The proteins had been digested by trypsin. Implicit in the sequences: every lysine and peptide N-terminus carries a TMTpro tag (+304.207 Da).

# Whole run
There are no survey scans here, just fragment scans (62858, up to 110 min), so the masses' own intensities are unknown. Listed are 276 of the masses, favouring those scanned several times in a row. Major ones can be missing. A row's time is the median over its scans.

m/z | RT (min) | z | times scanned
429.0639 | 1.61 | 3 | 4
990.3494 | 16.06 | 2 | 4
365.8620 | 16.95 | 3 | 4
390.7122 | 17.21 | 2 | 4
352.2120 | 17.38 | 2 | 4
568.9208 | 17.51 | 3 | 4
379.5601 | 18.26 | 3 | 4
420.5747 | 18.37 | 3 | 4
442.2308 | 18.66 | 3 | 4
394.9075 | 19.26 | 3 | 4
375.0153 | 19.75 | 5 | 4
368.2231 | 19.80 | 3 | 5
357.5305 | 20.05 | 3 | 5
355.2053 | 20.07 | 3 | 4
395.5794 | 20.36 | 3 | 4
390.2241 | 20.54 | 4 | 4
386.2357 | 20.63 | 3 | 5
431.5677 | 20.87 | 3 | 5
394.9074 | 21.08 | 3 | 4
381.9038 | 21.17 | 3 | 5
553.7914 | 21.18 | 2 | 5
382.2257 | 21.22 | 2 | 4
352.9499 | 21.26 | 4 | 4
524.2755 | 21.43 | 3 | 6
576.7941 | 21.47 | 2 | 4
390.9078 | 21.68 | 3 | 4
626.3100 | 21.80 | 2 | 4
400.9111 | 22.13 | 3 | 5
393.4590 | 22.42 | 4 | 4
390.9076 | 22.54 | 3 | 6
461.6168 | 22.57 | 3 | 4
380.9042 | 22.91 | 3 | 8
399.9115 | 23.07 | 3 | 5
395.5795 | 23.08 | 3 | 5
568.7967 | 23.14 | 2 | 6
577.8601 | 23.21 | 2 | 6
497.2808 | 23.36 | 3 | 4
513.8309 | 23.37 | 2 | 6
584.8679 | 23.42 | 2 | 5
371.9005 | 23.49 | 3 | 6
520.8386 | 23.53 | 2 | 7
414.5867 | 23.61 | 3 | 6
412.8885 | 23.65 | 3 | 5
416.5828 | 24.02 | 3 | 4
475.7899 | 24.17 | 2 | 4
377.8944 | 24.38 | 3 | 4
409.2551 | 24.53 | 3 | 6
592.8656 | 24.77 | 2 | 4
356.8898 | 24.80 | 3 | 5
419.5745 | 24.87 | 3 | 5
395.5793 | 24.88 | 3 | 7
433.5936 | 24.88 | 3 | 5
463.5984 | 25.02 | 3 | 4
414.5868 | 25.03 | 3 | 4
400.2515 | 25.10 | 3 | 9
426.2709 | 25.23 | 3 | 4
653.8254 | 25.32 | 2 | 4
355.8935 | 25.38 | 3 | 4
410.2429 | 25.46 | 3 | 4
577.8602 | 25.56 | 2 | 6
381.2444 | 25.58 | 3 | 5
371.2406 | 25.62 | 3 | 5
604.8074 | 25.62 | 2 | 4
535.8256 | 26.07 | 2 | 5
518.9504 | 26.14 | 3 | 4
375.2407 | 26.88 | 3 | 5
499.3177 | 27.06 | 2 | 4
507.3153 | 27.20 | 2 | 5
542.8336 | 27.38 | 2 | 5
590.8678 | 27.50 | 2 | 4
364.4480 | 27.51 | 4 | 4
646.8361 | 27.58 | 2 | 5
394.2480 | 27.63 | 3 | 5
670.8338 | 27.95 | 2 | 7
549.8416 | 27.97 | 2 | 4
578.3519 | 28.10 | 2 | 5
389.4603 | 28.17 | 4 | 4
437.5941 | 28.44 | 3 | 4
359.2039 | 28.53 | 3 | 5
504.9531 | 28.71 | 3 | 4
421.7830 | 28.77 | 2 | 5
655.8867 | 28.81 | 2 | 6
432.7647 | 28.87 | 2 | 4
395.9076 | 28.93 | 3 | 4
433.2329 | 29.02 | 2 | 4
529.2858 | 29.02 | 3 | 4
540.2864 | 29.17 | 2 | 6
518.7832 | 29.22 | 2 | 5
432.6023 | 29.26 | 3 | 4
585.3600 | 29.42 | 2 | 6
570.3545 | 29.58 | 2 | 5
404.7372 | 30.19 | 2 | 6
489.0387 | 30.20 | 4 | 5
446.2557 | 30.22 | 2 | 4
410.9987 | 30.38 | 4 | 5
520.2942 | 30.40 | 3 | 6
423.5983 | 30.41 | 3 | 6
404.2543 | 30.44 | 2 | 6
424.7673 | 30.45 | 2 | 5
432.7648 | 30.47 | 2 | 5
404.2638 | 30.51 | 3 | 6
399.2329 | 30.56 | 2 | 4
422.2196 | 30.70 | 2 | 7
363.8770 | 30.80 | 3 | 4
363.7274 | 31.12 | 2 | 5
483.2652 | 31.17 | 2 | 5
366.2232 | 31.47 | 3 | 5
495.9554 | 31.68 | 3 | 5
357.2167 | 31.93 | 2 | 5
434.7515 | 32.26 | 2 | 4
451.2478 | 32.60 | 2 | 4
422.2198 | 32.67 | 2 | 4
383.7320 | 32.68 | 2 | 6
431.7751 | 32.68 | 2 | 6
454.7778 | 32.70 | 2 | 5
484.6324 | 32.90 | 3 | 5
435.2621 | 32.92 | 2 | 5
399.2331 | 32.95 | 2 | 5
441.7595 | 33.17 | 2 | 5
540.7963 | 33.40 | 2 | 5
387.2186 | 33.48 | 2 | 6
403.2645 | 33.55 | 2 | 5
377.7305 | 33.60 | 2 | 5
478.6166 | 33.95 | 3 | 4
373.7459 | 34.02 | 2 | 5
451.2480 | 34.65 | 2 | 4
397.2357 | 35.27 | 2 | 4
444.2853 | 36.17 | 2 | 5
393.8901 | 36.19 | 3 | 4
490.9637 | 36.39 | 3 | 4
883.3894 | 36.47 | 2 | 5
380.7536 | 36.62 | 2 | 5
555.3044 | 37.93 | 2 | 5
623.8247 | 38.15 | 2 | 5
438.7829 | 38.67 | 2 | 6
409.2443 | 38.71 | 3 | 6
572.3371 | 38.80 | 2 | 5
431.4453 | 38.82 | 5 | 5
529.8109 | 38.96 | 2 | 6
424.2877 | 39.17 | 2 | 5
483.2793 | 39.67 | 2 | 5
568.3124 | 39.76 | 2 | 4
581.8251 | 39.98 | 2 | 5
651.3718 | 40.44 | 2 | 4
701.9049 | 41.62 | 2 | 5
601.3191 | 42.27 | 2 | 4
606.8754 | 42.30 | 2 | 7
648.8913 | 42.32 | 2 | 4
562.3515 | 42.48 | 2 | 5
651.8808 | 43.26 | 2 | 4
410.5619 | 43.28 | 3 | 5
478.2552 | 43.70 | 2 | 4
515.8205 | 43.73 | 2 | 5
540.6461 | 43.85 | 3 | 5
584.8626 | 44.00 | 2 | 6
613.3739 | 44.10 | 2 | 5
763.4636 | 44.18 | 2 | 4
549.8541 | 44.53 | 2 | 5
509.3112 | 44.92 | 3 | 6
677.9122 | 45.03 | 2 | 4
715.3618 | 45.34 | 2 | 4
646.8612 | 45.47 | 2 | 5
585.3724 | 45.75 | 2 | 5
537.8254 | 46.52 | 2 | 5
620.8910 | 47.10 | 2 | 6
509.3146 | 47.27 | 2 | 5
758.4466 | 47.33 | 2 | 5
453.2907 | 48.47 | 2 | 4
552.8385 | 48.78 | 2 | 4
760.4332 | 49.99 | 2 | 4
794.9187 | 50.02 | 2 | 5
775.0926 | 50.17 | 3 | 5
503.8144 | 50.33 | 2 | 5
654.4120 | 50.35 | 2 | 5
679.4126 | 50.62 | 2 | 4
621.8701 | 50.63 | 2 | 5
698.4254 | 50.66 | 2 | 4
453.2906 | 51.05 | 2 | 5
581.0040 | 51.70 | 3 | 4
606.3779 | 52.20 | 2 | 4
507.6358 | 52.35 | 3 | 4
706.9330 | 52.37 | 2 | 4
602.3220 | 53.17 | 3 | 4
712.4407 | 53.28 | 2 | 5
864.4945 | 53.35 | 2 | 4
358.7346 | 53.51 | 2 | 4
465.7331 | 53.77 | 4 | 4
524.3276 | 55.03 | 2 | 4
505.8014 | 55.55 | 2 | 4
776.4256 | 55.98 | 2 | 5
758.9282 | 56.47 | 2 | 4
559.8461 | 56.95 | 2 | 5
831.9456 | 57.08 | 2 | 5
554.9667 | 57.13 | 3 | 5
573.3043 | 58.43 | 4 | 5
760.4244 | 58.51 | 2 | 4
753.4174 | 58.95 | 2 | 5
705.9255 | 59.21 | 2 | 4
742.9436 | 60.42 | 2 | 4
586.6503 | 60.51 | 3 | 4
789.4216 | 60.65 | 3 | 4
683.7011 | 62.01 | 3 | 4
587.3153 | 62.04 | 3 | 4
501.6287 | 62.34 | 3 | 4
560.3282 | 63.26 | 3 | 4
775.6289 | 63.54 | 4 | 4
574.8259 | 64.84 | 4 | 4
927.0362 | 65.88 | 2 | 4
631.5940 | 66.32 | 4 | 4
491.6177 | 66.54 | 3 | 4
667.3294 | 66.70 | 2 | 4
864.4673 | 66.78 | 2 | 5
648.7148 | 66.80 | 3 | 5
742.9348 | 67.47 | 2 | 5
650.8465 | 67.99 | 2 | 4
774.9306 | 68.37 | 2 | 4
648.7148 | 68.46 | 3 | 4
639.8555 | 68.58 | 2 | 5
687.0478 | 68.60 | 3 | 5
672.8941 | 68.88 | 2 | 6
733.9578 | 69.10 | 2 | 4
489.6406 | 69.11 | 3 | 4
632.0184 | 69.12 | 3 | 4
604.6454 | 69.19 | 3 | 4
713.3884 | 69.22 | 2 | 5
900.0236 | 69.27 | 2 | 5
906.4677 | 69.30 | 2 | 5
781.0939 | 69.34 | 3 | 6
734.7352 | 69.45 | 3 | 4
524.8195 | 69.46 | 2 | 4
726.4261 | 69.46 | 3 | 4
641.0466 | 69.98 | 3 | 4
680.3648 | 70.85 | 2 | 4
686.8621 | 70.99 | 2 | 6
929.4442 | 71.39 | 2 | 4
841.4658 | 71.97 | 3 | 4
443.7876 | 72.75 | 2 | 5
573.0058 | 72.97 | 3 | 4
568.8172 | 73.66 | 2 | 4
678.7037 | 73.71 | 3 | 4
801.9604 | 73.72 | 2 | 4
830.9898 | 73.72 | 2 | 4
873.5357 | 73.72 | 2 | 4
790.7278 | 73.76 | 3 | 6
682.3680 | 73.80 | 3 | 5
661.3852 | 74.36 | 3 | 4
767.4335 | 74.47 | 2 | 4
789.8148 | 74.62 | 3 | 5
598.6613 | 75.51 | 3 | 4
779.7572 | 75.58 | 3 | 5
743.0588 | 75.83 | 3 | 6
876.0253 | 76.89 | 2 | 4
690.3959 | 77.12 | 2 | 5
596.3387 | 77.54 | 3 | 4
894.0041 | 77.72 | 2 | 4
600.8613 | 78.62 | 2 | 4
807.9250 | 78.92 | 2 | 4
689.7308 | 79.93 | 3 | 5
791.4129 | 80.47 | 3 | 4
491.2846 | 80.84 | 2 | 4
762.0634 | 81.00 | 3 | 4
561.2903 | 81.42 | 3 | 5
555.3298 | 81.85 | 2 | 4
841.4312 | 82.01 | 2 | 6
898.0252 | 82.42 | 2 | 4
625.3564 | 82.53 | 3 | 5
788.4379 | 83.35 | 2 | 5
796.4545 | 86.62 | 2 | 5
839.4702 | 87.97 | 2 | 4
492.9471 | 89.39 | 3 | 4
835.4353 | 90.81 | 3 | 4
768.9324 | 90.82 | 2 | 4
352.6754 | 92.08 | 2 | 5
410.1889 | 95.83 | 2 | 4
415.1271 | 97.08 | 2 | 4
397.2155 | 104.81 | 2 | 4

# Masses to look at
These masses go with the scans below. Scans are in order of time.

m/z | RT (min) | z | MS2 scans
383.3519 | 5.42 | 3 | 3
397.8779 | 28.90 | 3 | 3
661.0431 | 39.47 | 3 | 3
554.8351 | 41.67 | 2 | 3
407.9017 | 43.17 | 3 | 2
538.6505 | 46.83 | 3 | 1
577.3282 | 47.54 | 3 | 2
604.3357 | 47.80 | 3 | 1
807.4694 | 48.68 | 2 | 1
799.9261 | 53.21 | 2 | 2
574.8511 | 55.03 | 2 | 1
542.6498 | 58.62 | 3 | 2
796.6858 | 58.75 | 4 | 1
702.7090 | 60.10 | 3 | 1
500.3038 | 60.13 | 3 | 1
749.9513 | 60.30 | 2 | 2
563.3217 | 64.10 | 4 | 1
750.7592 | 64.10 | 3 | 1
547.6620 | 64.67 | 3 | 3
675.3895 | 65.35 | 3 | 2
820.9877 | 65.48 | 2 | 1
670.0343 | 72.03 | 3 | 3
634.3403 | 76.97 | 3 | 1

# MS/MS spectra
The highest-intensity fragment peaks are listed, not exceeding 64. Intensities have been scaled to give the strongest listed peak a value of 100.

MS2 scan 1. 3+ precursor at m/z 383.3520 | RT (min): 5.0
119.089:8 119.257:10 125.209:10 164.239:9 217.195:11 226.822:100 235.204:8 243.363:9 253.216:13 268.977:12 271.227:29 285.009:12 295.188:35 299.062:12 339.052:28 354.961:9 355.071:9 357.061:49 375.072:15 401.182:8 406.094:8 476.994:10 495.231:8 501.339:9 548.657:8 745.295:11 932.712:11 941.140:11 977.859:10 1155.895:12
What it could be: not identified

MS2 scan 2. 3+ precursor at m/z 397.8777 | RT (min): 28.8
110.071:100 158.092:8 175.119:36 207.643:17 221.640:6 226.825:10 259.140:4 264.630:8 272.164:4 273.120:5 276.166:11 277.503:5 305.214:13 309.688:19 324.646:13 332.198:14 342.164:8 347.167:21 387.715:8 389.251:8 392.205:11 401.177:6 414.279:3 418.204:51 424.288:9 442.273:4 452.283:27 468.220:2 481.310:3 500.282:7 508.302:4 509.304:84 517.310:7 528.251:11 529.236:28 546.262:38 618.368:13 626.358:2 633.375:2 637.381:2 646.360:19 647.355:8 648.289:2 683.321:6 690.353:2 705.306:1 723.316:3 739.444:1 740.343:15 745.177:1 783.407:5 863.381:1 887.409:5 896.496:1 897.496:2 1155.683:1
What it could be:
- FGHQAGDR (confidence 99%)
Peak annotations:
110.071 100 imm(H)
158.092 8 y1-NH3+
175.119 36 y1+
207.643 17 none
221.640 6 none
226.825 10 none
259.140 4 none
264.630 8 y5-H2O++
272.164 4 none
273.120 5 y2-NH3+
276.166 11 none
277.503 5 none
305.214 13 whole tag
309.688 19 none
324.646 13 none
332.198 14 none
342.164 8 y6++
347.167 21 y3+
387.715 8 b4++
389.251 8 none
392.205 11 p-NH3+++
401.177 6 y4-NH3+
414.279 3 none
418.204 51 y4+
424.288 9 a1+
442.273 4 none
452.283 27 b1+
468.220 2 none
481.310 3 a2+
500.282 7 none
508.302 4 none
509.304 84 b2+
517.310 7 none
528.251 11 y5-H2O+
529.236 28 y5-NH3+
546.262 38 y5+
618.368 13 a3+
626.358 2 none
633.375 2 none
637.381 2 none
646.360 19 b3+
647.355 8 none
648.289 2 none
683.321 6 y6+
690.353 2 none
705.306 1 none
723.316 3 y7-NH3+
739.444 1 none
740.343 15 y7+
745.177 1 none
783.407 5 none
863.381 1 none
887.409 5 none
896.496 1 none
897.496 2 none
1155.683 1 none
Probable second peptide in the scan: HTM[+15.9949]IHEQITR, 4+, precursor 397.22. Ions: 276.166 = y2+, 389.251 = y3+, 517.310 = y4+, 690.353 = b3+, 783.407 = y6+, 896.496 = y7+

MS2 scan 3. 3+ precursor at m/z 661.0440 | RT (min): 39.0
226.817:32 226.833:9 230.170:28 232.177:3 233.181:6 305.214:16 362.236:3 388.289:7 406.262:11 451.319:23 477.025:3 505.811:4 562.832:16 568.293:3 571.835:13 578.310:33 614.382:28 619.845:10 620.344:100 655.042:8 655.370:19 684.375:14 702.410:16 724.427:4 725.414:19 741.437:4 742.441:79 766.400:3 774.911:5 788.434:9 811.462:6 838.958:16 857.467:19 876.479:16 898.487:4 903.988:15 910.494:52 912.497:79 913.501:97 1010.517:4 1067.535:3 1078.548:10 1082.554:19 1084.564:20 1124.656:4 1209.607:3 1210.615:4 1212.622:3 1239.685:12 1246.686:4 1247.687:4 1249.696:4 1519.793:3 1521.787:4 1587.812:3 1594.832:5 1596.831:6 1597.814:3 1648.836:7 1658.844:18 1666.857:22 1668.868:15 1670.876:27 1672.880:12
What it could be:
- TGDKNN[+0.9840]QYK (confidence 99%)
Peak annotations:
226.817 32 none
226.833 9 none
230.170 28 none
232.177 3 none
233.181 6 none
305.214 16 whole tag
362.236 3 none
388.289 7 none
406.262 11 b1+
451.319 23 y1+
477.025 3 none
505.811 4 b4++
562.832 16 b5++
568.293 3 none
571.835 13 none
578.310 33 b3+
614.382 28 y2+
619.845 10 none
620.344 100 b6++
655.042 8 p-H2O+++
655.370 19 p-NH3+++
684.375 14 b7++
702.410 16 y6++
724.427 4 y3-H2O+
725.414 19 y3-NH3+
741.437 4 none
742.441 79 y3+
766.400 3 none
774.911 5 none
788.434 9 y8++
811.462 6 none
838.958 16 none
857.467 19 y4+
876.479 16 none
898.487 4 none
903.988 15 none
910.494 52 none
912.497 79 none
913.501 97 none
1010.517 4 none
1067.535 3 none
1078.548 10 none
1082.554 19 none
1084.564 20 none
1124.656 4 b5+
1209.607 3 none
1210.615 4 none
1212.622 3 none
1239.685 12 b6+
1246.686 4 none
1247.687 4 none
1249.696 4 none
1519.793 3 none
1521.787 4 none
1587.812 3 none
1594.832 5 none
1596.831 6 none
1597.814 3 none
1648.836 7 none
1658.844 18 none
1666.857 22 none
1668.868 15 none
1670.876 27 none
1672.880 12 none

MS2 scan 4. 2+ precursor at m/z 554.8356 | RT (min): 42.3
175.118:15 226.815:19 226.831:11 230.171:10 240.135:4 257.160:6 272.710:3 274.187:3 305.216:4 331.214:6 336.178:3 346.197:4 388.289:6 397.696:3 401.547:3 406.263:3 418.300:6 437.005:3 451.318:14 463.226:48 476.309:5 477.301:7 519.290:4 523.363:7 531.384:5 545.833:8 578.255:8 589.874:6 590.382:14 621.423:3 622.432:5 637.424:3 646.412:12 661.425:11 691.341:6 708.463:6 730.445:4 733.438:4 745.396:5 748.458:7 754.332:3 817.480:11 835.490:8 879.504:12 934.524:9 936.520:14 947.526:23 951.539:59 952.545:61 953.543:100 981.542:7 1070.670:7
What it could be:
- TALASSVR (confidence 99%)
Peak annotations:
175.118 15 y1+
226.815 19 none
226.831 11 none
230.171 10 none
240.135 4 none
257.160 6 y2-NH3+
272.710 3 none
274.187 3 y2+
305.216 4 whole tag
331.214 6 none
336.178 3 none
346.197 4 none
388.289 6 none
397.696 3 none
401.547 3 none
406.263 3 b1+
418.300 6 none
437.005 3 none
451.318 14 none
463.226 48 none
476.309 5 none
477.301 7 b2+
519.290 4 y5+
523.363 7 none
531.384 5 none
545.833 8 p-H2O++
578.255 8 none
589.874 6 none
590.382 14 b3+
621.423 3 none
622.432 5 none
637.424 3 none
646.412 12 none
661.425 11 b4+
691.341 6 none
708.463 6 none
730.445 4 b5-H2O+
733.438 4 none
745.396 5 none
748.458 7 b5+
754.332 3 none
817.480 11 b6-H2O+
835.490 8 b6+
879.504 12 none
934.524 9 none
936.520 14 none
947.526 23 none
951.539 59 none
952.545 61 none
953.543 100 none
981.542 7 none
1070.670 7 none

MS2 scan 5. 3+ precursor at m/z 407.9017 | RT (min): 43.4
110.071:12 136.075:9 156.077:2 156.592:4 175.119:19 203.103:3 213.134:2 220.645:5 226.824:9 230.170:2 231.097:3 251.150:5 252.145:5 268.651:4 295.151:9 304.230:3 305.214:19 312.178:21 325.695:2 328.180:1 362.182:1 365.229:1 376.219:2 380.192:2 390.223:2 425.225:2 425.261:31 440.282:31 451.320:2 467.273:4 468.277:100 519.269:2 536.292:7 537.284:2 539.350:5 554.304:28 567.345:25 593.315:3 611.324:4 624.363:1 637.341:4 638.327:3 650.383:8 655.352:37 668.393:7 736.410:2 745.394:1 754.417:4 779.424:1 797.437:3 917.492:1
What it could be:
- YVTELHR (confidence 99%)
Peak annotations:
110.071 12 imm(H)
136.075 9 imm(Y)
156.077 2 none
156.592 4 y2++
175.119 19 y1+
203.103 3 internal TE-CO
213.134 2 y3++
220.645 5 none
226.824 9 none
230.170 2 none
231.097 3 internal TE
251.150 5 internal LH
252.145 5 y6+++
268.651 4 y4-H2O++
295.151 9 y2-NH3+
304.230 3 none
305.214 19 whole tag
312.178 21 y2+
325.695 2 none
328.180 1 y5++
362.182 1 internal ELH-H2O
365.229 1 none
376.219 2 none
380.192 2 internal ELH
390.223 2 none
425.225 2 none
425.261 31 y3+
440.282 31 a1+
451.320 2 none
467.273 4 none
468.277 100 b1+
519.269 2 none
536.292 7 y4-H2O+
537.284 2 none
539.350 5 a2+
554.304 28 y4+
567.345 25 b2+
593.315 3 none
611.324 4 none
624.363 1 none
637.341 4 y5-H2O+
638.327 3 y5-NH3+
650.383 8 b3-H2O+
655.352 37 y5+
668.393 7 b3+
736.410 2 y6-H2O+
745.394 1 none
754.417 4 y6+
779.424 1 b4-H2O+
797.437 3 b4+
917.492 1 none

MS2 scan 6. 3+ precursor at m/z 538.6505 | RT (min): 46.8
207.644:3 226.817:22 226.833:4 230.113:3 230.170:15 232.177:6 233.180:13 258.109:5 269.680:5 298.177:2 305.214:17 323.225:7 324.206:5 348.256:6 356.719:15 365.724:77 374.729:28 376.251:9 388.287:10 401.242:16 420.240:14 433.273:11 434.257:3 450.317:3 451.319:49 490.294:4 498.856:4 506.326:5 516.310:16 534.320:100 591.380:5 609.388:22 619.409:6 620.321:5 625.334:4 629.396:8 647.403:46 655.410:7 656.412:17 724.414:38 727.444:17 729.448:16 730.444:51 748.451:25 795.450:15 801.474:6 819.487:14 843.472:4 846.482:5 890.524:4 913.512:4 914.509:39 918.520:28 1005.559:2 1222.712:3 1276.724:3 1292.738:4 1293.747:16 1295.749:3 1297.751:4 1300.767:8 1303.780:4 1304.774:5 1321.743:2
What it could be:
- AGTITAAN[+0.9840]ASK (confidence 99%)
Peak annotations:
207.644 3 none
226.817 22 none
226.833 4 none
230.113 3 none
230.170 15 none
232.177 6 none
233.180 13 none
258.109 5 internal AAN[+0.9840]
269.680 5 y2++
298.177 2 none
305.214 17 whole tag
323.225 7 none
324.206 5 none
348.256 6 a1+
356.719 15 none
365.724 77 none
374.729 28 none
376.251 9 b1+
388.287 10 none
401.242 16 none
420.240 14 none
433.273 11 b2+
434.257 3 none
450.317 3 none
451.319 49 y1+
490.294 4 none
498.856 4 none
506.326 5 a3+
516.310 16 b3-H2O+
534.320 100 b3+
591.380 5 y3-H2O+
609.388 22 y3+
619.409 6 a4+
620.321 5 none
625.334 4 none
629.396 8 b4-H2O+
647.403 46 b4+
655.410 7 none
656.412 17 none
724.414 38 y4+
727.444 17 none
729.448 16 none
730.444 51 b5-H2O+
748.451 25 b5+
795.450 15 y5+
801.474 6 b6-H2O+
819.487 14 b6+
843.472 4 none
846.482 5 none
890.524 4 b7+
913.512 4 none
914.509 39 none
918.520 28 none
1005.559 2 b8+
1222.712 3 none
1276.724 3 none
1292.738 4 none
1293.747 16 none
1295.749 3 none
1297.751 4 none
1300.767 8 none
1303.780 4 none
1304.774 5 none
1321.743 2 none

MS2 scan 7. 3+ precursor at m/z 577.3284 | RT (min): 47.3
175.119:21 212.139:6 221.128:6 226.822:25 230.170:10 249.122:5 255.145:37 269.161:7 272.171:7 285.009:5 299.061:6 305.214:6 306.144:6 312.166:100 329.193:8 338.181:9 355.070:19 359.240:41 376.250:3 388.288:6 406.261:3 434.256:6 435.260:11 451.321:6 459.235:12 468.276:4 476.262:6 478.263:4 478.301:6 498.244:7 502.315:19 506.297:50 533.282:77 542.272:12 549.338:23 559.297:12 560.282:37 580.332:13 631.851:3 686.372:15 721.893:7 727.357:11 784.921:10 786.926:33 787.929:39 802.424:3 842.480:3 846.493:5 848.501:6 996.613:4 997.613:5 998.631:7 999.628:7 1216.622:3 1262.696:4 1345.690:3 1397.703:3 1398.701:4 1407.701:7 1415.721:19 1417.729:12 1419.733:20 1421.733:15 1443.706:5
What it could be:
- YGSDKPDALR (confidence 99%)
Peak annotations:
175.119 21 y1+
212.139 6 none
221.128 6 none
226.822 25 none
230.170 10 none
249.122 5 none
255.145 37 none
269.161 7 none
272.171 7 none
285.009 5 none
299.061 6 none
305.214 6 whole tag
306.144 6 none
312.166 100 none
329.193 8 none
338.181 9 none
355.070 19 none
359.240 41 y3+
376.250 3 none
388.288 6 none
406.261 3 none
434.256 6 none
435.260 11 none
451.321 6 none
459.235 12 none
468.276 4 b1+
476.262 6 none
478.263 4 none
478.301 6 none
498.244 7 none
502.315 19 y6++
506.297 50 none
533.282 77 none
542.272 12 none
549.338 23 none
559.297 12 none
560.282 37 none
580.332 13 b5++
631.851 3 y9++
686.372 15 b7++
721.893 7 b8++
727.357 11 b4+
784.921 10 none
786.926 33 none
787.929 39 none
802.424 3 none
842.480 3 none
846.493 5 none
848.501 6 none
996.613 4 none
997.613 5 none
998.631 7 none
999.628 7 none
1216.622 3 none
1262.696 4 y9+
1345.690 3 none
1397.703 3 none
1398.701 4 none
1407.701 7 none
1415.721 19 none
1417.729 12 none
1419.733 20 none
1421.733 15 none
1443.706 5 none

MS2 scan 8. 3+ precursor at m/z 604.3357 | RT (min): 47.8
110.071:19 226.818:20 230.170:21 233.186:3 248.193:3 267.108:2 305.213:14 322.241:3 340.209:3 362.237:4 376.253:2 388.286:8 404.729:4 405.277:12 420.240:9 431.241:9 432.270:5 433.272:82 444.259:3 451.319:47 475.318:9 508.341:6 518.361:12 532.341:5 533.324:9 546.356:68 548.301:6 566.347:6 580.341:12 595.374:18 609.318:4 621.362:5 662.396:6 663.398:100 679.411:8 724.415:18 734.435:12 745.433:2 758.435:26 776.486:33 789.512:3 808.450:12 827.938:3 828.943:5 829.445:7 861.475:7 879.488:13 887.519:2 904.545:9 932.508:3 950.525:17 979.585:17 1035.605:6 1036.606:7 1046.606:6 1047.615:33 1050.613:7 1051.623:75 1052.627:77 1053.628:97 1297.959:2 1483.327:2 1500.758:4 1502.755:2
What it could be:
- QFVEAAHESGK (confidence 99%)
Peak annotations:
110.071 19 imm(H)
226.818 20 none
230.170 21 none
233.186 3 none
248.193 3 none
267.108 2 none
305.213 14 whole tag
322.241 3 none
340.209 3 none
362.237 4 none
376.253 2 none
388.286 8 none
404.729 4 none
405.277 12 a1+
420.240 9 none
431.241 9 y5++
432.270 5 none
433.272 82 b1+
444.259 3 none
451.319 47 y1+
475.318 9 none
508.341 6 y2+
518.361 12 none
532.341 5 none
533.324 9 none
546.356 68 none
548.301 6 none
566.347 6 none
580.341 12 b2+
595.374 18 y3+
609.318 4 none
621.362 5 none
662.396 6 none
663.398 100 none
679.411 8 b3+
724.415 18 y4+
734.435 12 none
745.433 2 none
758.435 26 none
776.486 33 none
789.512 3 none
808.450 12 b4+
827.938 3 none
828.943 5 none
829.445 7 none
861.475 7 y5+
879.488 13 b5+
887.519 2 none
904.545 9 none
932.508 3 y6+
950.525 17 b6+
979.585 17 none
1035.605 6 none
1036.606 7 none
1046.606 6 none
1047.615 33 none
1050.613 7 none
1051.623 75 none
1052.627 77 none
1053.628 97 none
1297.959 2 none
1483.327 2 none
1500.758 4 none
1502.755 2 none

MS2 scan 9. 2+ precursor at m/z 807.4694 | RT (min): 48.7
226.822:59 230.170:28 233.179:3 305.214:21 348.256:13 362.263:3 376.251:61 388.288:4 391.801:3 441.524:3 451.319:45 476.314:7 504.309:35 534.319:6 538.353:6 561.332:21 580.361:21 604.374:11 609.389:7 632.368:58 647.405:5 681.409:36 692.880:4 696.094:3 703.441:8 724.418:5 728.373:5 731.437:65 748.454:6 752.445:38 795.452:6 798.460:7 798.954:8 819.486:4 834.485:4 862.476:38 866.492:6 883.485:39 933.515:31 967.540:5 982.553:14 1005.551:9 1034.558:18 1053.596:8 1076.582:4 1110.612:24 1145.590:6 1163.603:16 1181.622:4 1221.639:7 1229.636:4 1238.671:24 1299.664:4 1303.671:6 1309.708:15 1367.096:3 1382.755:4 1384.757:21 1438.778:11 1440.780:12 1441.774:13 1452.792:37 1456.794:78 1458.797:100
Same neutral mass as scan 6, at another charge, but 2 min later. Recurring here: that scan's b4+, b5+, b6+, b8+, y1+, y3+, y4+ and y5+.
What it could be:
- AGTITAAN[+0.9840]ASK (confidence 98%)
Peak annotations:
226.822 59 none
230.170 28 none
233.179 3 none
305.214 21 whole tag
348.256 13 a1+
362.263 3 none
376.251 61 b1+
388.288 4 none
391.801 3 none
441.524 3 none
451.319 45 y1+
476.314 7 none
504.309 35 none
534.319 6 b3+
538.353 6 y2+
561.332 21 none
580.361 21 none
604.374 11 none
609.389 7 y3+
632.368 58 none
647.405 5 b4+
681.409 36 none
692.880 4 none
696.094 3 none
703.441 8 none
724.418 5 y4+
728.373 5 none
731.437 65 none
748.454 6 b5+
752.445 38 none
795.452 6 y5+
798.460 7 p-H2O++
798.954 8 p-NH3++
819.486 4 b6+
834.485 4 none
862.476 38 none
866.492 6 y6+
883.485 39 none
933.515 31 none
967.540 5 y7+
982.553 14 none
1005.551 9 b8+
1034.558 18 none
1053.596 8 none
1076.582 4 b9+
1110.612 24 none
1145.590 6 none
1163.603 16 b10+
1181.622 4 none
1221.639 7 none
1229.636 4 none
1238.671 24 y10+
1299.664 4 none
1303.671 6 none
1309.708 15 none
1367.096 3 none
1382.755 4 none
1384.757 21 none
1438.778 11 none
1440.780 12 none
1441.774 13 none
1452.792 37 none
1456.794 78 none
1458.797 100 none
Probable second peptide in the scan: AQGAVMATEK, 2+, precursor 807.46. Ions: 504.309 = b2+, 561.332 = b3+, 580.361 = y2+, 632.368 = b4+, 681.409 = y3+, 731.437 = b5+, 752.445 = y4+, 862.476 = b6+, 883.485 = y5+, 933.515 = b7+, 982.553 = y6+, 1034.558 = b8+, 1053.596 = y7+, 1110.612 = y8+

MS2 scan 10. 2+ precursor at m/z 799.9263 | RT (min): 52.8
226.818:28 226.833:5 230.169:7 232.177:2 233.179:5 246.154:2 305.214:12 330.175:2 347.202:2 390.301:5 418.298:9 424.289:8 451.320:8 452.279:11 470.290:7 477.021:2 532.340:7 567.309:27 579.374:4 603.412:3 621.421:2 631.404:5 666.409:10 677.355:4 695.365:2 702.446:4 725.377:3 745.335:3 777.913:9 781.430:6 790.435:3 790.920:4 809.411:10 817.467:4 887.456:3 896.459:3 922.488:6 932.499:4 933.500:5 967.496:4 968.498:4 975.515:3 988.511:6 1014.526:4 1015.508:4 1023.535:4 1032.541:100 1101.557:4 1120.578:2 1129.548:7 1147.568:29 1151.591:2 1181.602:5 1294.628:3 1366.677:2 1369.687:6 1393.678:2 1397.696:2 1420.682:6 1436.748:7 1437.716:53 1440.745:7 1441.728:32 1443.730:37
What it could be:
- FN[+0.9840]GANITQTTAR (confidence 99%)
Peak annotations:
226.818 28 none
226.833 5 none
230.169 7 none
232.177 2 none
233.179 5 none
246.154 2 y2+
305.214 12 whole tag
330.175 2 y3-NH3+
347.202 2 y3+
390.301 5 none
418.298 9 none
424.289 8 a1+
451.320 8 none
452.279 11 b1+
470.290 7 none
477.021 2 none
532.340 7 none
567.309 27 b2+
579.374 4 none
603.412 3 none
621.421 2 none
631.404 5 none
666.409 10 none
677.355 4 y6+
695.365 2 b4+
702.446 4 none
725.377 3 none
745.335 3 none
777.913 9 none
781.430 6 none
790.435 3 y7+
790.920 4 p-H2O++
809.411 10 b5+
817.467 4 none
887.456 3 y8-NH3+
896.459 3 none
922.488 6 b6+
932.499 4 none
933.500 5 none
967.496 4 none
968.498 4 none
975.515 3 y9+
988.511 6 none
1014.526 4 y10-H2O+
1015.508 4 y10-NH3+
1023.535 4 b7+
1032.541 100 y10+
1101.557 4 none
1120.578 2 none
1129.548 7 y11-H2O+
1147.568 29 y11+
1151.591 2 b8+
1181.602 5 none
1294.628 3 none
1366.677 2 none
1369.687 6 none
1393.678 2 none
1397.696 2 none
1420.682 6 none
1436.748 7 none
1437.716 53 none
1440.745 7 none
1441.728 32 none
1443.730 37 none

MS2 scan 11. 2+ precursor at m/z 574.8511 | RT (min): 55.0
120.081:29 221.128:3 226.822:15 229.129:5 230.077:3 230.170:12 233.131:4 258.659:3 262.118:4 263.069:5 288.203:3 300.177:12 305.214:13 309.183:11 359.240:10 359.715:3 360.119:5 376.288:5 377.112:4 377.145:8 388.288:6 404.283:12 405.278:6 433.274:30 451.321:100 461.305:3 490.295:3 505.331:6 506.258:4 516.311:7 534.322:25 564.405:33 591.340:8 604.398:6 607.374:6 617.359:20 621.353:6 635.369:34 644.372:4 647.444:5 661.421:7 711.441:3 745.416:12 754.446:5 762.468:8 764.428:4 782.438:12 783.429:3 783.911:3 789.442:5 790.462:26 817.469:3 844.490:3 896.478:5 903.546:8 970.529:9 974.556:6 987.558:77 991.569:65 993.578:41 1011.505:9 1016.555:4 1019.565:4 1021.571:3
What it could be:
- VTVGELAR (confidence 90%)
Peak annotations:
120.081 29 none
221.128 3 none
226.822 15 none
229.129 5 y2-NH3+
230.077 3 none
230.170 12 none
233.131 4 none
258.659 3 none
262.118 4 none
263.069 5 none
288.203 3 none
300.177 12 none
305.214 13 whole tag
309.183 11 none
359.240 10 y3+
359.715 3 none
360.119 5 none
376.288 5 a1+
377.112 4 none
377.145 8 none
388.288 6 none
404.283 12 b1+
405.278 6 none
433.274 30 none
451.321 100 none
461.305 3 none
490.295 3 none
505.331 6 b2+
506.258 4 none
516.311 7 none
534.322 25 none
564.405 33 none
591.340 8 none
604.398 6 b3+
607.374 6 none
617.359 20 none
621.353 6 none
635.369 34 none
644.372 4 y6+
647.444 5 none
661.421 7 b4+
711.441 3 none
745.416 12 y7+
754.446 5 none
762.468 8 a5+
764.428 4 none
782.438 12 none
783.429 3 none
783.911 3 none
789.442 5 none
790.462 26 b5+
817.469 3 none
844.490 3 none
896.478 5 none
903.546 8 b6+
970.529 9 none
974.556 6 none
987.558 77 none
991.569 65 none
993.578 41 none
1011.505 9 none
1016.555 4 none
1019.565 4 none
1021.571 3 none
Probable second peptide in the scan: QTTFNDM[+15.9949]IK, 3+, precursor 574.65. Ions: 451.321 = y1+, 534.322 = b2+, 564.405 = y2+, 635.369 = b3+, 711.441 = y3+, 782.438 = b4+, 896.478 = b5+, 1011.505 = b6+

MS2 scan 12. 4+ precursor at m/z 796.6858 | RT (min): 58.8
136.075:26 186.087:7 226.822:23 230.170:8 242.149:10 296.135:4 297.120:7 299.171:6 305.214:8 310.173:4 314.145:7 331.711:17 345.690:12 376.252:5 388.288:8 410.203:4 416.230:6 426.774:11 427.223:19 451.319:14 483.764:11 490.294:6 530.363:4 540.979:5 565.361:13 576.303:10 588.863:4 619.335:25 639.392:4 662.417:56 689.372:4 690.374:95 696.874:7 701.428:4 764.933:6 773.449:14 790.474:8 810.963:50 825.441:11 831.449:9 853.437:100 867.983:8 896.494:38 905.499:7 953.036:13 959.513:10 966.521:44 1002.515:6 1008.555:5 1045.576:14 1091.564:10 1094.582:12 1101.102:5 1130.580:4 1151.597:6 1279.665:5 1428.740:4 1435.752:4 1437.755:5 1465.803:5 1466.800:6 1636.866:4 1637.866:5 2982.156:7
What it could be:
- ANEAYLQGQLGNPKGEDQPNK (confidence 99%)
Peak annotations:
136.075 26 imm(Y)
186.087 7 internal QG
226.822 23 none
230.170 8 none
242.149 10 internal LQ
296.135 4 none
297.120 7 none
299.171 6 internal LQG
305.214 8 whole tag
310.173 4 none
314.145 7 internal QGQ
331.711 17 y3++
345.690 12 none
376.252 5 b1+
388.288 8 none
410.203 4 none
416.230 6 none
426.774 11 none
427.223 19 none
451.319 14 y1+
483.764 11 none
490.294 6 b2+
530.363 4 internal PK
540.979 5 y9+++
565.361 13 y2+
576.303 10 none
588.863 4 none
619.335 25 b3+
639.392 4 none
662.417 56 y3+
689.372 4 none
690.374 95 b4+
696.874 7 none
701.428 4 internal GNPK
764.933 6 none
773.449 14 y4-NH3+
790.474 8 y4+
810.963 50 y9++
825.441 11 a5+
831.449 9 internal PKGED
853.437 100 b5+
867.983 8 y10++
896.494 38 y11++
905.499 7 y5+
953.036 13 y12++
959.513 10 internal PKGEDQ
966.521 44 b6+
1002.515 6 none
1008.555 5 y13-NH3++
1045.576 14 y14++
1091.564 10 y7+
1094.582 12 b7+
1101.102 5 y15-NH3++
1130.580 4 none
1151.597 6 b8+
1279.665 5 b9+
1428.740 4 none
1435.752 4 none
1437.755 5 none
1465.803 5 none
1466.800 6 none
1636.866 4 none
1637.866 5 none
2982.156 7 none

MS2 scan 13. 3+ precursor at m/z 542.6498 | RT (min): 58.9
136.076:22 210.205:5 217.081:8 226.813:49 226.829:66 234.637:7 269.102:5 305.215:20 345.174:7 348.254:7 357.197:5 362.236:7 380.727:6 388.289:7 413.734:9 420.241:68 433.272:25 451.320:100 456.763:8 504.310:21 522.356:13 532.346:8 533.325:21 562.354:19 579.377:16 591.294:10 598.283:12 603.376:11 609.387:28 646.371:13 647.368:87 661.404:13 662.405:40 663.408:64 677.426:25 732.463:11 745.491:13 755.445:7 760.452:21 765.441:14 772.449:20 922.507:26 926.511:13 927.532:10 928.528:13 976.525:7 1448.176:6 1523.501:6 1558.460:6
What it could be:
- DLNLTDAQK (confidence 99%)
Peak annotations:
136.076 22 none
210.205 5 none
217.081 8 none
226.813 49 none
226.829 66 none
234.637 7 none
269.102 5 none
305.215 20 whole tag
345.174 7 none
348.254 7 none
357.197 5 none
362.236 7 none
380.727 6 none
388.289 7 none
413.734 9 none
420.241 68 b1+
433.272 25 none
451.320 100 y1+
456.763 8 none
504.310 21 none
522.356 13 none
532.346 8 none
533.325 21 b2+
562.354 19 y2-NH3+
579.377 16 y2+
591.294 10 none
598.283 12 none
603.376 11 none
609.387 28 none
646.371 13 none
647.368 87 b3+
661.404 13 none
662.405 40 none
663.408 64 none
677.426 25 none
732.463 11 none
745.491 13 none
755.445 7 none
760.452 21 b4+
765.441 14 y4+
772.449 20 none
922.507 26 none
926.511 13 none
927.532 10 none
928.528 13 none
976.525 7 b6+
1448.176 6 none
1523.501 6 none
1558.460 6 none

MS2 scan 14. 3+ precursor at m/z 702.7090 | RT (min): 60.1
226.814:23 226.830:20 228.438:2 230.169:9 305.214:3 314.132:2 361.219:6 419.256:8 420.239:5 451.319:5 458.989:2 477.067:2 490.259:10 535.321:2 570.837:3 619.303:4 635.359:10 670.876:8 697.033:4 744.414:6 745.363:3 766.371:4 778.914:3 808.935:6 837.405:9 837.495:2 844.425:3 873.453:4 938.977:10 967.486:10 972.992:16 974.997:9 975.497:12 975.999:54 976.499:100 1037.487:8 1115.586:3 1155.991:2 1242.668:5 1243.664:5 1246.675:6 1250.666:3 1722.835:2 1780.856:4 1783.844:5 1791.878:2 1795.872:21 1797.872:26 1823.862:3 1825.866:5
What it could be:
- NMSKAEAFEESVR (confidence 99%)
Peak annotations:
226.814 23 none
226.830 20 none
228.438 2 none
230.169 9 none
305.214 3 whole tag
314.132 2 none
361.219 6 y3+
419.256 8 b1+
420.239 5 none
451.319 5 none
458.989 2 none
477.067 2 none
490.259 10 y4+
535.321 2 b4++
570.837 3 b5++
619.303 4 y5+
635.359 10 b6++
670.876 8 b7++
697.033 4 p-NH3+++
744.414 6 b8++
745.363 3 none
766.371 4 y6+
778.914 3 y11++
808.935 6 b9++
837.405 9 y7+
837.495 2 none
844.425 3 none
873.453 4 b10++
938.977 10 none
967.486 10 none
972.992 16 none
974.997 9 none
975.497 12 none
975.999 54 none
976.499 100 none
1037.487 8 y9+
1115.586 3 none
1155.991 2 none
1242.668 5 none
1243.664 5 none
1246.675 6 none
1250.666 3 none
1722.835 2 none
1780.856 4 none
1783.844 5 none
1791.878 2 none
1795.872 21 none
1797.872 26 none
1823.862 3 none
1825.866 5 none

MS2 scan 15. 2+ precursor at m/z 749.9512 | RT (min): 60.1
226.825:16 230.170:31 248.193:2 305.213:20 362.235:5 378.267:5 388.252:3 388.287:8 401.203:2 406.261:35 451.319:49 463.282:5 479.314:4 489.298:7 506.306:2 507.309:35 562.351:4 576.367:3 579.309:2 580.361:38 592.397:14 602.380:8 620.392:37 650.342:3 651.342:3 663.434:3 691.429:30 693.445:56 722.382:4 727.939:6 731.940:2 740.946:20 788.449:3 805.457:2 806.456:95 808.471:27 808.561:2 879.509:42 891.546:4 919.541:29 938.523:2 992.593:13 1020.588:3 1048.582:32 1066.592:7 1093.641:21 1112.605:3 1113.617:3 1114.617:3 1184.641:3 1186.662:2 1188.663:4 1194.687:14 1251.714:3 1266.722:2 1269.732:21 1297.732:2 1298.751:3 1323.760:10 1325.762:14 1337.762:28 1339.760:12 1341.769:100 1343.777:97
What it could be:
- TTIADIEK (confidence 99%)
Peak annotations:
226.825 16 none
230.170 31 none
248.193 2 none
305.213 20 whole tag
362.235 5 none
378.267 5 a1+
388.252 3 none
388.287 8 none
401.203 2 internal TIAD
406.261 35 b1+
451.319 49 y1+
463.282 5 none
479.314 4 a2+
489.298 7 b2-H2O+
506.306 2 none
507.309 35 b2+
562.351 4 y2-H2O+
576.367 3 none
579.309 2 none
580.361 38 y2+
592.397 14 a3+
602.380 8 b3-H2O+
620.392 37 b3+
650.342 3 none
651.342 3 none
663.434 3 a4+
691.429 30 b4+
693.445 56 y3+
722.382 4 none
727.939 6 none
731.940 2 none
740.946 20 p-H2O++
788.449 3 b5-H2O+
805.457 2 none
806.456 95 b5+
808.471 27 y4+
808.561 2 none
879.509 42 y5+
891.546 4 a6+
919.541 29 b6+
938.523 2 none
992.593 13 y6+
1020.588 3 a7+
1048.582 32 b7+
1066.592 7 none
1093.641 21 y7+
1112.605 3 none
1113.617 3 none
1114.617 3 none
1184.641 3 none
1186.662 2 none
1188.663 4 none
1194.687 14 none
1251.714 3 none
1266.722 2 none
1269.732 21 none
1297.732 2 none
1298.751 3 none
1323.760 10 none
1325.762 14 none
1337.762 28 none
1339.760 12 none
1341.769 100 none
1343.777 97 none

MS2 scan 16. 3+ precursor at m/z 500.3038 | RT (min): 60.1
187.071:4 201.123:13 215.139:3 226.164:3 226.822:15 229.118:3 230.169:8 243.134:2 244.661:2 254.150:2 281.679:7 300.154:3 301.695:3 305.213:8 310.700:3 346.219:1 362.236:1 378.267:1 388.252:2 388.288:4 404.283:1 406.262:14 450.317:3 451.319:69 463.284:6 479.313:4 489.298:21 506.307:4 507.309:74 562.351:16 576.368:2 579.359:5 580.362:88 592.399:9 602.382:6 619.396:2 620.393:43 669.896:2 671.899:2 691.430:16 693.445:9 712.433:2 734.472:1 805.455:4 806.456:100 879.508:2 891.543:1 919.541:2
Same neutral mass as scan 15, in a different charge state and at about the same time. Recurring here: scan 15's b3+, b4+, b5+, b6+, y1+, y2+, y3+ and y5+.
What it could be:
- TTIADIEK (confidence 99%)
Peak annotations:
187.071 4 internal AD
201.123 13 internal DI-CO
215.139 3 internal TI
226.164 3 y1++
226.822 15 none
229.118 3 internal DI
230.169 8 none
243.134 2 internal IE
244.661 2 none
254.150 2 none
281.679 7 y2-H2O++
300.154 3 internal IAD
301.695 3 none
305.213 8 whole tag
310.700 3 none
346.219 1 none
362.236 1 none
378.267 1 a1+
388.252 2 none
388.288 4 none
404.283 1 none
406.262 14 b1+
450.317 3 none
451.319 69 y1+
463.284 6 none
479.313 4 a2+
489.298 21 b2-H2O+
506.307 4 none
507.309 74 b2+
562.351 16 y2-H2O+
576.368 2 none
579.359 5 none
580.362 88 y2+
592.399 9 a3+
602.382 6 b3-H2O+
619.396 2 none
620.393 43 b3+
669.896 2 none
671.899 2 none
691.430 16 b4+
693.445 9 y3+
712.433 2 none
734.472 1 none
805.455 4 none
806.456 100 b5+
879.508 2 y5+
891.543 1 a6+
919.541 2 b6+

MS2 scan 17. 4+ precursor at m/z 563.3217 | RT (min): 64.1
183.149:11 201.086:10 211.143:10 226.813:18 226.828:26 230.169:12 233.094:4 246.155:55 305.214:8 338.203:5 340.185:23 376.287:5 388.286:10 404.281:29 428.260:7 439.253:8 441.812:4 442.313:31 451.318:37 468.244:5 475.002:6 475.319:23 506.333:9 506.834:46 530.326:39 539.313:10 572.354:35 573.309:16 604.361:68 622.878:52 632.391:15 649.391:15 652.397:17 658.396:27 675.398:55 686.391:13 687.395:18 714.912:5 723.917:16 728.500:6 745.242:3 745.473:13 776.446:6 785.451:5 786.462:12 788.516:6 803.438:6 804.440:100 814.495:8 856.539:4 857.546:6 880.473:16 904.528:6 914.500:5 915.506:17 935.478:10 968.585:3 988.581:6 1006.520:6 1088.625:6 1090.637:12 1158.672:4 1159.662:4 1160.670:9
What it could be:
- VAEAEMATMEKK (confidence 99%)
Peak annotations:
183.149 11 none
201.086 10 internal AE
211.143 10 none
226.813 18 none
226.828 26 none
230.169 12 none
233.094 4 internal TM
246.155 55 none
305.214 8 whole tag
338.203 5 none
340.185 23 none
376.287 5 a1+
388.286 10 none
404.281 29 b1+
428.260 7 none
439.253 8 none
441.812 4 none
442.313 31 y2++
451.318 37 y1+
468.244 5 none
475.002 6 none
475.319 23 b2+
506.333 9 none
506.834 46 y3++
530.326 39 none
539.313 10 none
572.354 35 y4++
573.309 16 none
604.361 68 b3+
622.878 52 y5++
632.391 15 none
649.391 15 y6-H2O++
652.397 17 none
658.396 27 y6++
675.398 55 b4+
686.391 13 none
687.395 18 none
714.912 5 y7-H2O++
723.917 16 y7++
728.500 6 none
745.242 3 none
745.473 13 none
776.446 6 a5+
785.451 5 none
786.462 12 none
788.516 6 none
803.438 6 none
804.440 100 b5+
814.495 8 none
856.539 4 none
857.546 6 none
880.473 16 none
904.528 6 none
914.500 5 none
915.506 17 none
935.478 10 b6+
968.585 3 none
988.581 6 none
1006.520 6 b7+
1088.625 6 none
1090.637 12 none
1158.672 4 none
1159.662 4 none
1160.670 9 none

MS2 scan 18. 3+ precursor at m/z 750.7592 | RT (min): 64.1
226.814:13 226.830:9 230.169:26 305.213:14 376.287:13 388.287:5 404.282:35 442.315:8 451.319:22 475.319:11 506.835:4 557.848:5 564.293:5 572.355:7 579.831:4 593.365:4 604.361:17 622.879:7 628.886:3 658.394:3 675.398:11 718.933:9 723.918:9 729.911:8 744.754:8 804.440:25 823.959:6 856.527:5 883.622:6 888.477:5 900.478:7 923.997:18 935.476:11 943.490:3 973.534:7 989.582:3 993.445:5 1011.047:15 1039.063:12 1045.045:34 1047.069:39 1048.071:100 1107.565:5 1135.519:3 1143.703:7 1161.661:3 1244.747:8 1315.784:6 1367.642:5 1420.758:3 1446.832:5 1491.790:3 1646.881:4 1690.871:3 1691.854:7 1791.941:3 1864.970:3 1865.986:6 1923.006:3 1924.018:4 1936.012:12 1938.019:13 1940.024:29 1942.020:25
The same neutral mass as scan 17, at another charge and at about the same time. The peaks in common include that scan's b6+, y1+, y2++, y3++, y4++, y5++, y6++ and y7++.
What it could be:
- VAEAEMATMEKK (confidence 99%)
Peak annotations:
226.814 13 none
226.830 9 none
230.169 26 none
305.213 14 whole tag
376.287 13 a1+
388.287 5 none
404.282 35 b1+
442.315 8 y2++
451.319 22 y1+
475.319 11 b2+
506.835 4 y3++
557.848 5 none
564.293 5 none
572.355 7 y4++
579.831 4 none
593.365 4 none
604.361 17 b3+
622.879 7 y5++
628.886 3 none
658.394 3 y6++
675.398 11 b4+
718.933 9 none
723.918 9 y7++
729.911 8 none
744.754 8 p-H2O+++
804.440 25 b5+
823.959 6 y9++
856.527 5 none
883.622 6 y2+
888.477 5 y10++
900.478 7 b11++
923.997 18 y11++
935.476 11 b6+
943.490 3 none
973.534 7 none
989.582 3 none
993.445 5 none
1011.047 15 none
1039.063 12 none
1045.045 34 none
1047.069 39 none
1048.071 100 none
1107.565 5 b8+
1135.519 3 none
1143.703 7 y4+
1161.661 3 none
1244.747 8 y5+
1315.784 6 y6+
1367.642 5 b10+
1420.758 3 none
1446.832 5 y7+
1491.790 3 none
1646.881 4 none
1690.871 3 none
1691.854 7 none
1791.941 3 none
1864.970 3 none
1865.986 6 none
1923.006 3 none
1924.018 4 none
1936.012 12 none
1938.019 13 none
1940.024 29 none
1942.020 25 none

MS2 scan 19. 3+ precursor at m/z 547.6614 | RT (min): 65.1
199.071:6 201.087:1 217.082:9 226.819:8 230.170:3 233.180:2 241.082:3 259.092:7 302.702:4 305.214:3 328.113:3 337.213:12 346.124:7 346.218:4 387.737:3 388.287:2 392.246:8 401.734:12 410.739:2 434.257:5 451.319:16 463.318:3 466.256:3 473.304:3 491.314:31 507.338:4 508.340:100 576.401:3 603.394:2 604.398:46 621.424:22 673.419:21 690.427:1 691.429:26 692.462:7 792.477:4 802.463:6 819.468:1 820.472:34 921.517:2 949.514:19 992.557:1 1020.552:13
What it could be:
- SVLSEEALGK (confidence 99%)
Peak annotations:
199.071 6 internal SE-H2O
201.087 1 internal EA
217.082 9 internal SE
226.819 8 none
230.170 3 none
233.180 2 none
241.082 3 internal EE-H2O
259.092 7 internal EE
302.702 4 y3-NH3++
305.214 3 whole tag
328.113 3 internal SEE-H2O
337.213 12 none
346.124 7 internal SEE
346.218 4 none
387.737 3 none
388.287 2 none
392.246 8 b1+
401.734 12 none
410.739 2 none
434.257 5 none
451.319 16 y1+
463.318 3 a2+
466.256 3 none
473.304 3 b2-H2O+
491.314 31 b2+
507.338 4 none
508.340 100 y2+
576.401 3 a3+
603.394 2 none
604.398 46 b3+
621.424 22 y3+
673.419 21 b4-H2O+
690.427 1 none
691.429 26 b4+
692.462 7 y4+
792.477 4 a5+
802.463 6 b5-H2O+
819.468 1 none
820.472 34 b5+
921.517 2 a6+
949.514 19 b6+
992.557 1 a7+
1020.552 13 b7+

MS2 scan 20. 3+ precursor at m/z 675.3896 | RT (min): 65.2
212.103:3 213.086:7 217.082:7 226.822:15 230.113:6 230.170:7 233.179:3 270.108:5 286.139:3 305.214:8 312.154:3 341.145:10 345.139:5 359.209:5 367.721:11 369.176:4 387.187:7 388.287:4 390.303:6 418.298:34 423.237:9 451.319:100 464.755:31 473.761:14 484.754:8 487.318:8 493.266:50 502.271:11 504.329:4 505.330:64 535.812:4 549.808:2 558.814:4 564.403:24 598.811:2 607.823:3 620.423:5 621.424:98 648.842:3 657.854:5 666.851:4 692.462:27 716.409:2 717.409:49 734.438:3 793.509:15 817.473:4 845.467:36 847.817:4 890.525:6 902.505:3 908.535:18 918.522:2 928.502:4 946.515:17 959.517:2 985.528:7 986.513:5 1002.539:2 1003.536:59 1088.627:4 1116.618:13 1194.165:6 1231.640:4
What it could be:
- ISPDQTGIDTAGIK (confidence 99%)
Peak annotations:
212.103 3 internal QT-H2O
213.086 7 internal PD
217.082 7 internal DT
226.822 15 none
230.113 6 internal QT
230.170 7 none
233.179 3 none
270.108 5 none
286.139 3 internal GID
305.214 8 whole tag
312.154 3 none
341.145 10 internal PDQ
345.139 5 internal DQT
359.209 5 none
367.721 11 none
369.176 4 none
387.187 7 internal TGID
388.287 4 none
390.303 6 a1+
418.298 34 b1+
423.237 9 none
451.319 100 y1+
464.755 31 none
473.761 14 none
484.754 8 none
487.318 8 b2-H2O+
493.266 50 none
502.271 11 none
504.329 4 none
505.330 64 b2+
535.812 4 none
549.808 2 none
558.814 4 none
564.403 24 y2+
598.811 2 none
607.823 3 none
620.423 5 none
621.424 98 y3+
648.842 3 none
657.854 5 none
666.851 4 none
692.462 27 y4+
716.409 2 none
717.409 49 b4+
734.438 3 none
793.509 15 y5+
817.473 4 a5+
845.467 36 b5+
847.817 4 none
890.525 6 y6-H2O+
902.505 3 none
908.535 18 y6+
918.522 2 a6+
928.502 4 b6-H2O+
946.515 17 b6+
959.517 2 none
985.528 7 b7-H2O+
986.513 5 b7-NH3+
1002.539 2 none
1003.536 59 b7+
1088.627 4 a8+
1116.618 13 b8+
1194.165 6 none
1231.640 4 b9+

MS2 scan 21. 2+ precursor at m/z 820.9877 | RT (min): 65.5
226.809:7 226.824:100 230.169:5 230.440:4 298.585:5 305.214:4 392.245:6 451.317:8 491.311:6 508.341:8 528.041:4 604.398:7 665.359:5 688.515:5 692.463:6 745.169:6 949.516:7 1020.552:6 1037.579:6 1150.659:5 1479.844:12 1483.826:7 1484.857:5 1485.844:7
Same neutral mass as scan 19, in a different charge state and at about the same time. Shared peaks include that scan's b1+, b2+, b3+, b6+, b7+, y1+, y2+ and y4+.
What it could be:
- SVLSEEALGK (confidence 99%)
Peak annotations:
226.809 7 none
226.824 100 none
230.169 5 none
230.440 4 none
298.585 5 none
305.214 4 whole tag
392.245 6 b1+
451.317 8 y1+
491.311 6 b2+
508.341 8 y2+
528.041 4 none
604.398 7 b3+
665.359 5 none
688.515 5 none
692.463 6 y4+
745.169 6 none
949.516 7 b6+
1020.552 6 b7+
1037.579 6 y7+
1150.659 5 y8+
1479.844 12 none
1483.826 7 none
1484.857 5 none
1485.844 7 none

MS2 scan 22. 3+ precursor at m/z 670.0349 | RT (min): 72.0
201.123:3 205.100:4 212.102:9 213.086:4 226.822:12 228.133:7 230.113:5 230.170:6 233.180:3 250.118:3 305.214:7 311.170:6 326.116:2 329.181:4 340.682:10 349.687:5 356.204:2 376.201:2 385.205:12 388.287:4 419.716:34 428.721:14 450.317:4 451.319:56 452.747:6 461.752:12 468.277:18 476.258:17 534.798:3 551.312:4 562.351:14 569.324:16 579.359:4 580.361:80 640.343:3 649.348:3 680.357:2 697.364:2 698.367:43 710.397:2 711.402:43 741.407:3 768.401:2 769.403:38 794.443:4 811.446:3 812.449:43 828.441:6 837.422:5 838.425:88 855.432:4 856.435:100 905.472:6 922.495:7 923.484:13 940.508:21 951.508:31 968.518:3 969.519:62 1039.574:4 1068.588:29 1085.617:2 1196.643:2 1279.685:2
What it could be:
- YTEASLVQTMEK (confidence 99%)
Peak annotations:
201.123 3 internal SL
205.100 4 none
212.102 9 internal QT-H2O
213.086 4 none
226.822 12 none
228.133 7 internal VQ
230.113 5 internal QT
230.170 6 none
233.180 3 none
250.118 3 none
305.214 7 whole tag
311.170 6 internal VQT-H2O
326.116 2 none
329.181 4 internal VQT
340.682 10 none
349.687 5 none
356.204 2 y3++
376.201 2 none
385.205 12 none
388.287 4 none
419.716 34 none
428.721 14 none
450.317 4 none
451.319 56 y1+
452.747 6 none
461.752 12 y5-H2O++
468.277 18 b1+
476.258 17 none
534.798 3 none
551.312 4 b2-H2O+
562.351 14 y2-H2O+
569.324 16 b2+
579.359 4 none
580.361 80 y2+
640.343 3 none
649.348 3 none
680.357 2 b3-H2O+
697.364 2 none
698.367 43 b3+
710.397 2 none
711.402 43 y3+
741.407 3 a4+
768.401 2 none
769.403 38 b4+
794.443 4 y4-H2O+
811.446 3 none
812.449 43 y4+
828.441 6 a5+
837.422 5 none
838.425 88 b5-H2O+
855.432 4 none
856.435 100 b5+
905.472 6 none
922.495 7 y5-H2O+
923.484 13 y5-NH3+
940.508 21 y5+
951.508 31 b6-H2O+
968.518 3 none
969.519 62 b6+
1039.574 4 y6+
1068.588 29 b7+
1085.617 2 none
1196.643 2 b8+
1279.685 2 b9-H2O+

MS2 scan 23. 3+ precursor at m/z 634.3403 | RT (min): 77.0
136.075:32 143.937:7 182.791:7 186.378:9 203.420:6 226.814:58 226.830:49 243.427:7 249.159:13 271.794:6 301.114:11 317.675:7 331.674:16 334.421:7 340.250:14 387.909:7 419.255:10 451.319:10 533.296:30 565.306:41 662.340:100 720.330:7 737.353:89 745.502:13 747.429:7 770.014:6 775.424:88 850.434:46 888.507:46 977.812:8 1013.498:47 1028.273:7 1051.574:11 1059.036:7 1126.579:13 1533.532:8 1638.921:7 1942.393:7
What it could be:
- NNELLYLGDQYVR (confidence 99%)
Peak annotations:
136.075 32 imm(Y)
143.937 7 none
182.791 7 none
186.378 9 none
203.420 6 none
226.814 58 none
226.830 49 none
243.427 7 none
249.159 13 none
271.794 6 none
301.114 11 internal GDQ
317.675 7 none
331.674 16 none
334.421 7 none
340.250 14 none
387.909 7 none
419.255 10 b1+
451.319 10 none
533.296 30 b2+
565.306 41 y4+
662.340 100 b3+
720.330 7 y6-NH3+
737.353 89 y6+
745.502 13 none
747.429 7 a4+
770.014 6 none
775.424 88 b4+
850.434 46 y7+
888.507 46 b5+
977.812 8 none
1013.498 47 y8+
1028.273 7 none
1051.574 11 b6+
1059.036 7 none
1126.579 13 y9+
1533.532 8 none
1638.921 7 none
1942.393 7 none

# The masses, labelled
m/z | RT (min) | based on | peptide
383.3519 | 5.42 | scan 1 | unknown
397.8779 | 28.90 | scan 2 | FGHQAGDR
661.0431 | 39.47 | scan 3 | TGDKNN[+0.9840]QYK
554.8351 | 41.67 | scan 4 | TALASSVR
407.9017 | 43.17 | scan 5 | YVTELHR
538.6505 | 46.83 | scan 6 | AGTITAAN[+0.9840]ASK
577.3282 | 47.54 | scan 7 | YGSDKPDALR
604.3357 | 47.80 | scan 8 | QFVEAAHESGK
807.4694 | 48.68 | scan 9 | AGTITAAN[+0.9840]ASK
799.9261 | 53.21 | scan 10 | FN[+0.9840]GANITQTTAR
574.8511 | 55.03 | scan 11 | VTVGELAR
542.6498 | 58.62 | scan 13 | DLNLTDAQK
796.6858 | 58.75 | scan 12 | ANEAYLQGQLGNPKGEDQPNK
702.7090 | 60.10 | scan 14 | NMSKAEAFEESVR
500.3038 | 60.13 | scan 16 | TTIADIEK
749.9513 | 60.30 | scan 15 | TTIADIEK
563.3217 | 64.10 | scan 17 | VAEAEMATMEKK
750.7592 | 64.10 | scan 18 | VAEAEMATMEKK
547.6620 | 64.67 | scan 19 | SVLSEEALGK
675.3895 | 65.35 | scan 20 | ISPDQTGIDTAGIK
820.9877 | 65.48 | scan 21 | SVLSEEALGK
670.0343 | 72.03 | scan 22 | YTEASLVQTMEK
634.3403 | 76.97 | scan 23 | NNELLYLGDQYVR